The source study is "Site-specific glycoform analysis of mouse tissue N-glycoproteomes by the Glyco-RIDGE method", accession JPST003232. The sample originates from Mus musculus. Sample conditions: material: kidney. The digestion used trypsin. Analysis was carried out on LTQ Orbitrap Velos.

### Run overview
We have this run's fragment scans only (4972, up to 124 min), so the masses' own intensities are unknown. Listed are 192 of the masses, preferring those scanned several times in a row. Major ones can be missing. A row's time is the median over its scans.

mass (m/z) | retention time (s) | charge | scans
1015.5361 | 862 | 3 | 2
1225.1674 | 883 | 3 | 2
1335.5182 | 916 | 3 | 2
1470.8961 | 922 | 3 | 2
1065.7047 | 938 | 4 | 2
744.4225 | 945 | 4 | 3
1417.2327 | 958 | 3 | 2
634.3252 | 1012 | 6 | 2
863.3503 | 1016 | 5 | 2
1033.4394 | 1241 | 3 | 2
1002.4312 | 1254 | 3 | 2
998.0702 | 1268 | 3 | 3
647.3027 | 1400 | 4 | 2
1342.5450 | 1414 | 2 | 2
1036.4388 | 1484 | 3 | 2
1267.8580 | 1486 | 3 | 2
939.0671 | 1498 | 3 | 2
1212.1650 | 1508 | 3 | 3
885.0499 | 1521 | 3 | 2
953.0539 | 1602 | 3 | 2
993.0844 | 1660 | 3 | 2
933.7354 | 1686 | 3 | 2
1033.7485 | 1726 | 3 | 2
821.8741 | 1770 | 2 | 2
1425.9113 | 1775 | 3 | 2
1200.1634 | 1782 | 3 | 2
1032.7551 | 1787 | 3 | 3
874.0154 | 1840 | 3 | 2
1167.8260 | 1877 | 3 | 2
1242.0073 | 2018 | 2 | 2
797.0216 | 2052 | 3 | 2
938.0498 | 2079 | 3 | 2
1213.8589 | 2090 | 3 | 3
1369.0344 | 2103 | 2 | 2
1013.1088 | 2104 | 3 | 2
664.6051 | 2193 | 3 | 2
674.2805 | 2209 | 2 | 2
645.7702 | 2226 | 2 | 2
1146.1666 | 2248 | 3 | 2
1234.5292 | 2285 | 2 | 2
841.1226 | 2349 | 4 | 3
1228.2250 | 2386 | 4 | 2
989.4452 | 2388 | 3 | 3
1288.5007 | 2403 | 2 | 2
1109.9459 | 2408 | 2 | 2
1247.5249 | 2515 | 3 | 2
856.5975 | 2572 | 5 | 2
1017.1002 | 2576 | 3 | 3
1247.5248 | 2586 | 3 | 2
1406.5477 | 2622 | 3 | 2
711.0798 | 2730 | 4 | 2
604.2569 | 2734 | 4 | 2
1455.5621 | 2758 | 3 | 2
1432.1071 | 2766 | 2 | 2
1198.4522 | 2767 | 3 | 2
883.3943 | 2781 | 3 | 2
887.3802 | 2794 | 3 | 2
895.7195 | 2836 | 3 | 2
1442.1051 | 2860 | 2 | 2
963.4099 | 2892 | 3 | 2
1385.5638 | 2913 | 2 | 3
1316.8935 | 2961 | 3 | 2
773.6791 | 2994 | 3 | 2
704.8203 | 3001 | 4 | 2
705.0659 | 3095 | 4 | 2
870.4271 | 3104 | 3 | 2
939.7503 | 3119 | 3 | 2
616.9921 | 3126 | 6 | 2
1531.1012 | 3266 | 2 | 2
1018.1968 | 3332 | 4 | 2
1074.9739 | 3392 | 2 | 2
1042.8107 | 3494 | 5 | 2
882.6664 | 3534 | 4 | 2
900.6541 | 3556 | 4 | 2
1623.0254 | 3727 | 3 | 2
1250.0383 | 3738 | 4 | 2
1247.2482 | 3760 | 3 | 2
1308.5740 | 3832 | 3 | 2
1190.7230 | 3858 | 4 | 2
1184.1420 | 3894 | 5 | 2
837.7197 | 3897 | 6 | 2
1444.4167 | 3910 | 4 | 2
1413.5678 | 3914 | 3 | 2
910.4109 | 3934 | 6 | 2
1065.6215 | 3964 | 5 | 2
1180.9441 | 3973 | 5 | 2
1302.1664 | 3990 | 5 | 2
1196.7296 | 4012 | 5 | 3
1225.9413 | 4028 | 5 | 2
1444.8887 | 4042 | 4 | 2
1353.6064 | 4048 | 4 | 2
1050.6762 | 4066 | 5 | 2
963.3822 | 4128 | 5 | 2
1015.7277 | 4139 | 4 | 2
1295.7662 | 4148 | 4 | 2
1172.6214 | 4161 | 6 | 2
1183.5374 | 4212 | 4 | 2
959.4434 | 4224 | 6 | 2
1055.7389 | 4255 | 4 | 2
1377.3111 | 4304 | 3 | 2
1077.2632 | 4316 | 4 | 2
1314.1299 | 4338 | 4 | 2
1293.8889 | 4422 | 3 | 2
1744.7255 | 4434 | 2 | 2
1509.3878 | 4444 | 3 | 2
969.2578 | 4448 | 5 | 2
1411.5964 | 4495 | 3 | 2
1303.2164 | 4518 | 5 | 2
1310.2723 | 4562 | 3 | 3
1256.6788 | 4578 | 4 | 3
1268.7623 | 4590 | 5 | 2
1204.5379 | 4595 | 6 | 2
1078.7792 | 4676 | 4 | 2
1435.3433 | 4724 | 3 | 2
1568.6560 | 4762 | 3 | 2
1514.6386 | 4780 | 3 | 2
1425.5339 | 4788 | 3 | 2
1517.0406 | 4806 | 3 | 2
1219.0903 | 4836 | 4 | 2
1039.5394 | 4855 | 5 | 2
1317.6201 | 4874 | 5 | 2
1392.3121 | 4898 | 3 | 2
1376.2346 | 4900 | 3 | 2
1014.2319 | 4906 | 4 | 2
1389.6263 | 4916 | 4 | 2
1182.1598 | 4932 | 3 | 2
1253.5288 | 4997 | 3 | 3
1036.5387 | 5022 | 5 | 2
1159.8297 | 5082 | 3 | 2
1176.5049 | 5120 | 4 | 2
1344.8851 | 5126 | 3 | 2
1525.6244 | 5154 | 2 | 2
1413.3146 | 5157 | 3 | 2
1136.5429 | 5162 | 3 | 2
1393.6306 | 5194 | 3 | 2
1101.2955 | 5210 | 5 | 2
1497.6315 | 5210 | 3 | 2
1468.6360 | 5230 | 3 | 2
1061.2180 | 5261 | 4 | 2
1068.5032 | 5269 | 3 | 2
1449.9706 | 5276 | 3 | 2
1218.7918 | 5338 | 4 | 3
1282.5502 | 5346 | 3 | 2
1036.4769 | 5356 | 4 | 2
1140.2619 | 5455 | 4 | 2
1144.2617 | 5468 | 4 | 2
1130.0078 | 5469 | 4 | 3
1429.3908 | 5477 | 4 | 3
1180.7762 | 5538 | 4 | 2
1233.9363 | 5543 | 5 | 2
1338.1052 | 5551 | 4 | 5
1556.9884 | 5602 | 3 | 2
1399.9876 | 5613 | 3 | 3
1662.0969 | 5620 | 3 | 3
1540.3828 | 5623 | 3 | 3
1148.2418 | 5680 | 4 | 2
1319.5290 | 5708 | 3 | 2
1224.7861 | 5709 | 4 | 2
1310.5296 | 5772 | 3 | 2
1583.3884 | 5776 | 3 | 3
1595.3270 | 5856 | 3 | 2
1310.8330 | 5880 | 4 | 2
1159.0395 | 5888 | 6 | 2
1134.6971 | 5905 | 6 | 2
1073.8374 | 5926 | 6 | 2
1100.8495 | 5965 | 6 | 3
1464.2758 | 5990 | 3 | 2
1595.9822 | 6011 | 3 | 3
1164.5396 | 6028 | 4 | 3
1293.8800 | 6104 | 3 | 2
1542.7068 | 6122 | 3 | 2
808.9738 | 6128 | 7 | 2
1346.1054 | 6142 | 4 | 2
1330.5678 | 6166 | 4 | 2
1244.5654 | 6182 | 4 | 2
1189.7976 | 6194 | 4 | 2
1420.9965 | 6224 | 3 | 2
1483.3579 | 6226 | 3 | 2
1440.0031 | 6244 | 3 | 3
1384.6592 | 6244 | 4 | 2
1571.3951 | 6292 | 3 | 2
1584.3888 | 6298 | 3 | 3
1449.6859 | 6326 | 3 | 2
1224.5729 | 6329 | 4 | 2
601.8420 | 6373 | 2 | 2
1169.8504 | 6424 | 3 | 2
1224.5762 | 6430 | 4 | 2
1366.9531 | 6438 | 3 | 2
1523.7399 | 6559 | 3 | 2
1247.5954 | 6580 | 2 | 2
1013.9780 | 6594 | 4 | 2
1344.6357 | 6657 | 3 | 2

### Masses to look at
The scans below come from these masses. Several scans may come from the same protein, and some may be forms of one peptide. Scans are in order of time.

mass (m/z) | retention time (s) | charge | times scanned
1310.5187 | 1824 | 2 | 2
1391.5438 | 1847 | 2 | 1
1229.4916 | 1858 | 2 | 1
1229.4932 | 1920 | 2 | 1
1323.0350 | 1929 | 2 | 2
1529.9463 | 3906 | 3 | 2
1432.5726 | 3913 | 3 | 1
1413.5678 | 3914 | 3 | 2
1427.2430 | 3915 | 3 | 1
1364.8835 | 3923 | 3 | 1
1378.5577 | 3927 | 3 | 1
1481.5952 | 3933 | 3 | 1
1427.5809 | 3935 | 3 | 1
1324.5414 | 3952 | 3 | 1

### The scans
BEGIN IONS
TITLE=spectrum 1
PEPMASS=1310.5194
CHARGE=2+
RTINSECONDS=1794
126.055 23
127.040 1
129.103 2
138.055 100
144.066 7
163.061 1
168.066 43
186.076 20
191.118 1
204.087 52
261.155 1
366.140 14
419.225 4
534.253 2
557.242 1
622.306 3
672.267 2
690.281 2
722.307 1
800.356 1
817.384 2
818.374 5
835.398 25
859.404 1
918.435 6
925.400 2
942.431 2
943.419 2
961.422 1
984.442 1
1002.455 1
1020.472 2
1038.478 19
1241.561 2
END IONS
Explained peaks: 261.16 y2, 419.23 y4, 534.25 y5, 722.31 y7, 129.10 y1-H2O, 557.24 b6-H2O, 672.27 b7-NH3, 138.06 oxonium HexNAc fragment, 144.07 oxonium HexNAc fragment, 168.07 oxonium HexNAc-2H2O, 186.08 oxonium HexNAc-H2O, 204.09 oxonium HexNAc, 366.14 oxonium HexHexNAc, 835.40 Y0, 1038.48 Y1, 1241.56 Y2
Candidate: IGMDGTN(HexNAc4Hex6)K, 90%
Source protein: Low-density lipoprotein receptor-related protein 2 (Lrp2, A2ARV4)

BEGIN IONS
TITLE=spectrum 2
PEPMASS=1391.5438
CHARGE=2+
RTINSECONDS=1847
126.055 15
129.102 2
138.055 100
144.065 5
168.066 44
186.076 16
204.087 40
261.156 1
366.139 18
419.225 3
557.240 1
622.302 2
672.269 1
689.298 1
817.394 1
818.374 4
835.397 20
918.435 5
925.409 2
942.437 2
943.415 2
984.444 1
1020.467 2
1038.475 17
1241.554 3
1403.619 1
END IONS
Explained peaks: 261.16 y2, 419.23 y4, 689.30 b7, 129.10 y1-H2O, 557.24 b6-H2O, 672.27 b7-NH3, 138.06 oxonium HexNAc fragment, 144.07 oxonium HexNAc fragment, 168.07 oxonium HexNAc-2H2O, 186.08 oxonium HexNAc-H2O, 204.09 oxonium HexNAc, 366.14 oxonium HexHexNAc, 835.40 Y0, 1038.48 Y1, 1241.55 Y2, 1403.62 Y3
Candidate: IGMDGTN(HexNAc4Hex7)K, 90%
Source protein: Low-density lipoprotein receptor-related protein 2 (Lrp2, A2ARV4)

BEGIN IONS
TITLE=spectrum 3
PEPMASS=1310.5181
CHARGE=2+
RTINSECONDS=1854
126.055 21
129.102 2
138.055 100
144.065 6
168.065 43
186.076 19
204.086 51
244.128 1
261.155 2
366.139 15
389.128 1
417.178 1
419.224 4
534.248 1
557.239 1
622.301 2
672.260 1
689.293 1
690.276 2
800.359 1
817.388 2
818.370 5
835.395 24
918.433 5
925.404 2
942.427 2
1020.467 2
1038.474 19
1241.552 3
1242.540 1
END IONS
Explained peaks: 261.16 y2, 419.22 y4, 534.25 y5, 417.18 b4, 689.29 b7, 129.10 y1-H2O, 244.13 y2-NH3, 557.24 b6-H2O, 672.26 b7-NH3, 138.06 oxonium HexNAc fragment, 144.07 oxonium HexNAc fragment, 168.07 oxonium HexNAc-2H2O, 186.08 oxonium HexNAc-H2O, 204.09 oxonium HexNAc, 366.14 oxonium HexHexNAc, 835.40 Y0, 1038.47 Y1, 1241.55 Y2
Candidate: IGMDGTN(HexNAc4Hex6)K, 90%
Source protein: Low-density lipoprotein receptor-related protein 2 (Lrp2, A2ARV4)

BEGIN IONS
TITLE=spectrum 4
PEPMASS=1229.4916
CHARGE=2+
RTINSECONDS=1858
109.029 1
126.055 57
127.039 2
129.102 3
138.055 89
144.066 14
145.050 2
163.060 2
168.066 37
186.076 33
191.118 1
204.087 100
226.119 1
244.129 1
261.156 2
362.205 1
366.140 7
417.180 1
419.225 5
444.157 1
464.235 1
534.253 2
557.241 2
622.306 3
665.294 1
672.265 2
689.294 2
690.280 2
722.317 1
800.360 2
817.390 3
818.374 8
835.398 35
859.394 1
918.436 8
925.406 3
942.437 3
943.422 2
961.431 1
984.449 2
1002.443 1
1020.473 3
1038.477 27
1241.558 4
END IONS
Explained peaks: 261.16 y2, 362.21 y3, 419.23 y4, 534.25 y5, 665.29 y6, 722.32 y7, 417.18 b4, 689.29 b7, 129.10 y1-H2O, 244.13 y2-NH3, 557.24 b6-H2O, 672.27 b7-NH3, 138.06 oxonium HexNAc fragment, 144.07 oxonium HexNAc fragment, 168.07 oxonium HexNAc-2H2O, 186.08 oxonium HexNAc-H2O, 204.09 oxonium HexNAc, 366.14 oxonium HexHexNAc, 835.40 Y0, 1038.48 Y1, 1241.56 Y2
Candidate: IGMDGTN(HexNAc4Hex5)K, 90%
Source protein: Low-density lipoprotein receptor-related protein 2 (Lrp2, A2ARV4)

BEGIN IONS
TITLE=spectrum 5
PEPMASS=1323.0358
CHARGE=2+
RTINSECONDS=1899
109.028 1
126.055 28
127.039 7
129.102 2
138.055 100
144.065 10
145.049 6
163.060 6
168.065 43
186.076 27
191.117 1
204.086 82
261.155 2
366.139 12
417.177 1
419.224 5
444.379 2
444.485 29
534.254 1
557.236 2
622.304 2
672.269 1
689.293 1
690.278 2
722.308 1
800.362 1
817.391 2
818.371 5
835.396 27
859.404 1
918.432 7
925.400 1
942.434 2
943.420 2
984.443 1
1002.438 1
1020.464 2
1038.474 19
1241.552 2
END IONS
Explained peaks: 261.16 y2, 419.22 y4, 534.25 y5, 722.31 y7, 417.18 b4, 689.29 b7, 129.10 y1-H2O, 557.24 b6-H2O, 672.27 b7-NH3, 138.06 oxonium HexNAc fragment, 144.07 oxonium HexNAc fragment, 168.07 oxonium HexNAc-2H2O, 186.08 oxonium HexNAc-H2O, 204.09 oxonium HexNAc, 366.14 oxonium HexHexNAc, 835.40 Y0, 1038.47 Y1, 1241.55 Y2
Candidate: IGMDGTNK carrying about 1810 Da of N-glycan of unsettled composition, 90%
Source protein: Low-density lipoprotein receptor-related protein 2 (Lrp2, A2ARV4)

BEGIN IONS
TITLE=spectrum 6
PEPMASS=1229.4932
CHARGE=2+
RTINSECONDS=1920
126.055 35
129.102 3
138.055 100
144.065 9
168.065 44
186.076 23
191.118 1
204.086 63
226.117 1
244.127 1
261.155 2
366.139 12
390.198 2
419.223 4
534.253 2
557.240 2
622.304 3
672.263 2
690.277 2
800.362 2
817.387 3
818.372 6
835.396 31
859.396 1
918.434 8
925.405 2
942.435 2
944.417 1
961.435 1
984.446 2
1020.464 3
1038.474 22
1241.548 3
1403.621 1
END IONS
Explained peaks: 261.16 y2, 419.22 y4, 534.25 y5, 129.10 y1-H2O, 244.13 y2-NH3, 557.24 b6-H2O, 672.26 b7-NH3, 138.06 oxonium HexNAc fragment, 144.07 oxonium HexNAc fragment, 168.07 oxonium HexNAc-2H2O, 186.08 oxonium HexNAc-H2O, 204.09 oxonium HexNAc, 366.14 oxonium HexHexNAc, 835.40 Y0, 1038.47 Y1, 1241.55 Y2, 1403.62 Y3
Candidate: IGMDGTN(HexNAc4Hex5)K, 90%
Source protein: Low-density lipoprotein receptor-related protein 2 (Lrp2, A2ARV4)

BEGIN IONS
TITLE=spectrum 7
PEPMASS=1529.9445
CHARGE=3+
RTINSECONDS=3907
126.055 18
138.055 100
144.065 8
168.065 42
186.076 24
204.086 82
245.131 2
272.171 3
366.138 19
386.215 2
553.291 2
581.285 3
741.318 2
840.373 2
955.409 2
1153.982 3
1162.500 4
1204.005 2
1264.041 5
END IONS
Explained peaks: 272.17 y2, 386.22 y3, 245.13 b2, 581.29 b5, 741.32 b6, 955.41 b8, 553.29 a5, 138.06 oxonium HexNAc fragment, 144.07 oxonium HexNAc fragment, 168.07 oxonium HexNAc-2H2O, 186.08 oxonium HexNAc-H2O, 204.09 oxonium HexNAc, 366.14 oxonium HexHexNAc, 1162.50 Y0 2+, 1264.04 Y1 2+
Candidate: MLAQHC(cam)VDANNTFC(cam)FENPR plus an N-glycan near 2264 Da; its composition is open, 90%
Source protein: Low-density lipoprotein receptor-related protein 2 (Lrp2, A2ARV4)

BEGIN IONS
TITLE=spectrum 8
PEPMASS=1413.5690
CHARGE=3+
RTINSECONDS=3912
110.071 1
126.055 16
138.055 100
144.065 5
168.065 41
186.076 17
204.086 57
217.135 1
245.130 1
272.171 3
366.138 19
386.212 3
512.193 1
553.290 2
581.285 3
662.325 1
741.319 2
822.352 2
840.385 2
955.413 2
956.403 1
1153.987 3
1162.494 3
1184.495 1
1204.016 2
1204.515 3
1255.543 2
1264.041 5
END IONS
Explained peaks: 272.17 y2, 386.21 y3, 662.33 y5, 822.35 y6, 1184.50 y9, 245.13 b2, 581.29 b5, 741.32 b6, 840.39 b7, 955.41 b8, 217.14 a2, 553.29 a5, 138.06 oxonium HexNAc fragment, 144.07 oxonium HexNAc fragment, 168.07 oxonium HexNAc-2H2O, 186.08 oxonium HexNAc-H2O, 204.09 oxonium HexNAc, 366.14 oxonium HexHexNAc, 512.19 oxonium HexHexNAcFuc, 1162.49 Y0 2+, 1264.04 Y1 2+, 110.07 immonium H
Candidate: MLAQHC(cam)VDANNTFC(cam)FENPR carrying about 1915 Da of N-glycan of unsettled composition, 90%
Source protein: Low-density lipoprotein receptor-related protein 2 (Lrp2, A2ARV4)

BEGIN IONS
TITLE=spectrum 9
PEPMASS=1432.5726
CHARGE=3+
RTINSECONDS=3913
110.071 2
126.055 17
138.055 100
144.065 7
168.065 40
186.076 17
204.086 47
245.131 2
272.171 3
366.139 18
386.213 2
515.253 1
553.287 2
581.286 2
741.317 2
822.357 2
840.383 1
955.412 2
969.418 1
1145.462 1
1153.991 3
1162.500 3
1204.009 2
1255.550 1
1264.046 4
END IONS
Explained peaks: 272.17 y2, 386.21 y3, 515.25 y4, 822.36 y6, 969.42 y7, 245.13 b2, 581.29 b5, 741.32 b6, 840.38 b7, 955.41 b8, 553.29 a5, 138.06 oxonium HexNAc fragment, 144.07 oxonium HexNAc fragment, 168.07 oxonium HexNAc-2H2O, 186.08 oxonium HexNAc-H2O, 204.09 oxonium HexNAc, 366.14 oxonium HexHexNAc, 1162.50 Y0 2+, 1264.05 Y1 2+, 110.07 immonium H
Candidate: MLAQHC(cam)VDANNTFC(cam)FENPR with an N-glycan of about 1972 Da, composition not settled, 90%
Source protein: Low-density lipoprotein receptor-related protein 2 (Lrp2, A2ARV4)

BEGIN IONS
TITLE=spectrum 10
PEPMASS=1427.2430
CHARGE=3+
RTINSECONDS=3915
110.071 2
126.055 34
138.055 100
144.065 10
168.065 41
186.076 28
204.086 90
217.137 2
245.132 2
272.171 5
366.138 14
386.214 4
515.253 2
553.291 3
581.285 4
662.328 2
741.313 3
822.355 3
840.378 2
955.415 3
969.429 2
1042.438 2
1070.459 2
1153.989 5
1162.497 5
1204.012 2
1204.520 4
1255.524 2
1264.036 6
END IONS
Explained peaks: 272.17 y2, 386.21 y3, 515.25 y4, 662.33 y5, 822.36 y6, 969.43 y7, 1070.46 y8, 245.13 b2, 581.29 b5, 741.31 b6, 840.38 b7, 955.42 b8, 217.14 a2, 553.29 a5, 138.06 oxonium HexNAc fragment, 144.07 oxonium HexNAc fragment, 168.07 oxonium HexNAc-2H2O, 186.08 oxonium HexNAc-H2O, 204.09 oxonium HexNAc, 366.14 oxonium HexHexNAc, 1162.50 Y0 2+, 1264.04 Y1 2+, 110.07 immonium H
Candidate: MLAQHC(cam)VDANNTFC(cam)FENPR plus an N-glycan near 1956 Da; its composition is open, 90%
Source protein: Low-density lipoprotein receptor-related protein 2 (Lrp2, A2ARV4)

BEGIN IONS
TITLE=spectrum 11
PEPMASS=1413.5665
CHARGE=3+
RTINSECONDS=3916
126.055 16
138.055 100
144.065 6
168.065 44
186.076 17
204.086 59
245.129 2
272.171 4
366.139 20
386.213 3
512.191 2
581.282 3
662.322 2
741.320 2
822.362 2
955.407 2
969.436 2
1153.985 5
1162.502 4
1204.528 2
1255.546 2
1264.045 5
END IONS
Explained peaks: 272.17 y2, 386.21 y3, 662.32 y5, 822.36 y6, 969.44 y7, 245.13 b2, 581.28 b5, 741.32 b6, 955.41 b8, 138.06 oxonium HexNAc fragment, 144.07 oxonium HexNAc fragment, 168.07 oxonium HexNAc-2H2O, 186.08 oxonium HexNAc-H2O, 204.09 oxonium HexNAc, 366.14 oxonium HexHexNAc, 512.19 oxonium HexHexNAcFuc, 1162.50 Y0 2+, 1264.05 Y1 2+
Candidate: MLAQHC(cam)VDANNTFC(cam)FENPR, glycosylated (about 1915 Da of glycan, composition uncertain), 90%
Source protein: Low-density lipoprotein receptor-related protein 2 (Lrp2, A2ARV4)

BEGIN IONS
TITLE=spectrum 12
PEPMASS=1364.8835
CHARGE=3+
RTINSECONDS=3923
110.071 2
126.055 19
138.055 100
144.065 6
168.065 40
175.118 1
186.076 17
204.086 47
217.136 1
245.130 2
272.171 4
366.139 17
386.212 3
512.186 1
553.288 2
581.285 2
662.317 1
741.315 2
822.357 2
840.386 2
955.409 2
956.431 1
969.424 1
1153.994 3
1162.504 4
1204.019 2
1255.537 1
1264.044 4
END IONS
Explained peaks: 175.12 y1, 272.17 y2, 386.21 y3, 662.32 y5, 822.36 y6, 969.42 y7, 245.13 b2, 581.29 b5, 741.32 b6, 840.39 b7, 955.41 b8, 217.14 a2, 553.29 a5, 138.06 oxonium HexNAc fragment, 144.07 oxonium HexNAc fragment, 168.07 oxonium HexNAc-2H2O, 186.08 oxonium HexNAc-H2O, 204.09 oxonium HexNAc, 366.14 oxonium HexHexNAc, 1162.50 Y0 2+, 1264.04 Y1 2+, 110.07 immonium H
Candidate: MLAQHC(cam)VDANNTFC(cam)FENPR, glycosylated (about 1769 Da of glycan, composition uncertain), 90%
Source protein: Low-density lipoprotein receptor-related protein 2 (Lrp2, A2ARV4)

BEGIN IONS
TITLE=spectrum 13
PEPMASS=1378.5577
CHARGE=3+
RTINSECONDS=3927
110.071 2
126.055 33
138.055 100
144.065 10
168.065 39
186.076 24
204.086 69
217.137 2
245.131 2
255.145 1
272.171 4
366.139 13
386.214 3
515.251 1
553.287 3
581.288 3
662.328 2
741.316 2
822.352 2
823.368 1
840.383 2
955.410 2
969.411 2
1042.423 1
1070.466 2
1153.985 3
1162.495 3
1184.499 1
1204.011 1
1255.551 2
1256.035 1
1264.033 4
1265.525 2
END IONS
Explained peaks: 272.17 y2, 386.21 y3, 515.25 y4, 662.33 y5, 822.35 y6, 1070.47 y8, 245.13 b2, 581.29 b5, 741.32 b6, 840.38 b7, 955.41 b8, 255.15 y2-NH3, 217.14 a2, 553.29 a5, 138.06 oxonium HexNAc fragment, 144.07 oxonium HexNAc fragment, 168.07 oxonium HexNAc-2H2O, 186.08 oxonium HexNAc-H2O, 204.09 oxonium HexNAc, 366.14 oxonium HexHexNAc, 1162.50 Y0 2+, 1264.03 Y1 2+, 110.07 immonium H
Candidate: MLAQHC(cam)VDANNTFC(cam)FENPR with an N-glycan of about 1810 Da, composition not settled, 90%
Source protein: Low-density lipoprotein receptor-related protein 2 (Lrp2, A2ARV4)

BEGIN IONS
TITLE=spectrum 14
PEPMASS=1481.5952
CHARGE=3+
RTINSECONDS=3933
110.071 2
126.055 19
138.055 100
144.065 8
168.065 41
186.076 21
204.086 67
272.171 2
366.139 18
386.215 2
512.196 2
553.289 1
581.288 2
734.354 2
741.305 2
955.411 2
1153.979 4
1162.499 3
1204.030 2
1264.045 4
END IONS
Explained peaks: 272.17 y2, 386.22 y3, 581.29 b5, 741.31 b6, 955.41 b8, 553.29 a5, 138.06 oxonium HexNAc fragment, 144.07 oxonium HexNAc fragment, 168.07 oxonium HexNAc-2H2O, 186.08 oxonium HexNAc-H2O, 204.09 oxonium HexNAc, 366.14 oxonium HexHexNAc, 512.20 oxonium HexHexNAcFuc, 1162.50 Y0 2+, 1264.05 Y1 2+, 110.07 immonium H
Candidate: MLAQHC(cam)VDANNTFC(cam)FENPR plus an N-glycan near 2118 Da; its composition is open, taking the precursor as the M+1 isotope peak, 90%
Source protein: Low-density lipoprotein receptor-related protein 2 (Lrp2, A2ARV4)

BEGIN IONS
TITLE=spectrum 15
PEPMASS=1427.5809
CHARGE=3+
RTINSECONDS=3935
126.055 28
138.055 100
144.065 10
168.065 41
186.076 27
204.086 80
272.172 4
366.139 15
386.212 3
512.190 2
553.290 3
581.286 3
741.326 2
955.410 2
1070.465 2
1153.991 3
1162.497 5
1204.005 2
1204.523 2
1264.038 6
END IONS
Explained peaks: 272.17 y2, 386.21 y3, 1070.47 y8, 581.29 b5, 741.33 b6, 955.41 b8, 553.29 a5, 138.06 oxonium HexNAc fragment, 144.07 oxonium HexNAc fragment, 168.07 oxonium HexNAc-2H2O, 186.08 oxonium HexNAc-H2O, 204.09 oxonium HexNAc, 366.14 oxonium HexHexNAc, 512.19 oxonium HexHexNAcFuc, 1162.50 Y0 2+, 1264.04 Y1 2+
Candidate: MLAQHC(cam)VDANNTFC(cam)FENPR plus an N-glycan near 1956 Da; its composition is open, taking the precursor as the M+1 isotope peak, 90%
Source protein: Low-density lipoprotein receptor-related protein 2 (Lrp2, A2ARV4)

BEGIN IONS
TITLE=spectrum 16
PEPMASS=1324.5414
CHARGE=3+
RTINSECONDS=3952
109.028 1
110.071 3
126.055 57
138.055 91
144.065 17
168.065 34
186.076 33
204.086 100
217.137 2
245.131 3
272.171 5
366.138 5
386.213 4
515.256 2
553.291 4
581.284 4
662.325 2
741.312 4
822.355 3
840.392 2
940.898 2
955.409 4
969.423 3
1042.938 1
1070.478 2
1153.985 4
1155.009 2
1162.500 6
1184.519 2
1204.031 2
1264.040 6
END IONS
Explained peaks: 272.17 y2, 386.21 y3, 515.26 y4, 662.33 y5, 822.36 y6, 969.42 y7, 1070.48 y8, 1184.52 y9, 940.90 y15 2+, 245.13 b2, 581.28 b5, 741.31 b6, 840.39 b7, 955.41 b8, 217.14 a2, 553.29 a5, 138.06 oxonium HexNAc fragment, 144.07 oxonium HexNAc fragment, 168.07 oxonium HexNAc-2H2O, 186.08 oxonium HexNAc-H2O, 204.09 oxonium HexNAc, 366.14 oxonium HexHexNAc, 1162.50 Y0 2+, 1264.04 Y1 2+, 110.07 immonium H
Candidate: MLAQHC(cam)VDANNTFC(cam)FENPR with an N-glycan of about 1648 Da, composition not settled, 90%
Source protein: Low-density lipoprotein receptor-related protein 2 (Lrp2, A2ARV4)

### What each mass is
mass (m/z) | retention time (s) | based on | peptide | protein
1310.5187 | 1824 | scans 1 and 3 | IGMDGTN(HexNAc4Hex6)K | Lrp2
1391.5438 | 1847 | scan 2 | IGMDGTN(HexNAc4Hex7)K | Lrp2
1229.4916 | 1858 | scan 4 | IGMDGTN(HexNAc4Hex5)K | Lrp2
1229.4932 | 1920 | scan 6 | IGMDGTN(HexNAc4Hex5)K | Lrp2
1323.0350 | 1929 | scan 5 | IGMDGTNK, glycosylated (about 1810 Da of glycan, composition uncertain) | Lrp2
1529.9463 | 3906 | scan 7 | MLAQHC(cam)VDANNTFC(cam)FENPR carrying about 2264 Da of N-glycan of unsettled composition | Lrp2
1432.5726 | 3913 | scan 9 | MLAQHC(cam)VDANNTFC(cam)FENPR carrying about 1972 Da of N-glycan of unsettled composition | Lrp2
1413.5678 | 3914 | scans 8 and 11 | MLAQHC(cam)VDANNTFC(cam)FENPR plus an N-glycan near 1915 Da; its composition is open | Lrp2
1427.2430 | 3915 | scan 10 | MLAQHC(cam)VDANNTFC(cam)FENPR with an N-glycan of about 1956 Da, composition not settled | Lrp2
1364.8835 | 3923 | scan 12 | MLAQHC(cam)VDANNTFC(cam)FENPR with an N-glycan of about 1769 Da, composition not settled | Lrp2
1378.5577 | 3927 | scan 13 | MLAQHC(cam)VDANNTFC(cam)FENPR, glycosylated (about 1810 Da of glycan, composition uncertain) | Lrp2
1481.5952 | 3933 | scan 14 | MLAQHC(cam)VDANNTFC(cam)FENPR carrying about 2118 Da of N-glycan of unsettled composition, taking the precursor as the M+1 isotope peak | Lrp2
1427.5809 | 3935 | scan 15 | MLAQHC(cam)VDANNTFC(cam)FENPR carrying about 1956 Da of N-glycan of unsettled composition, taking the precursor as the M+1 isotope peak | Lrp2
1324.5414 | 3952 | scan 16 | MLAQHC(cam)VDANNTFC(cam)FENPR, glycosylated (about 1648 Da of glycan, composition uncertain) | Lrp2

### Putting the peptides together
- Scans 1, 2, 3, 4, 5, 6, 7, 8, 9, 10, 11, 12, 13, 14, 15 and 16: 2 peptides of Low-density lipoprotein receptor-related protein 2 (Lrp2, A2ARV4). These scans cover residues 3308-3326 and 3351-3358 of its 4660 residues.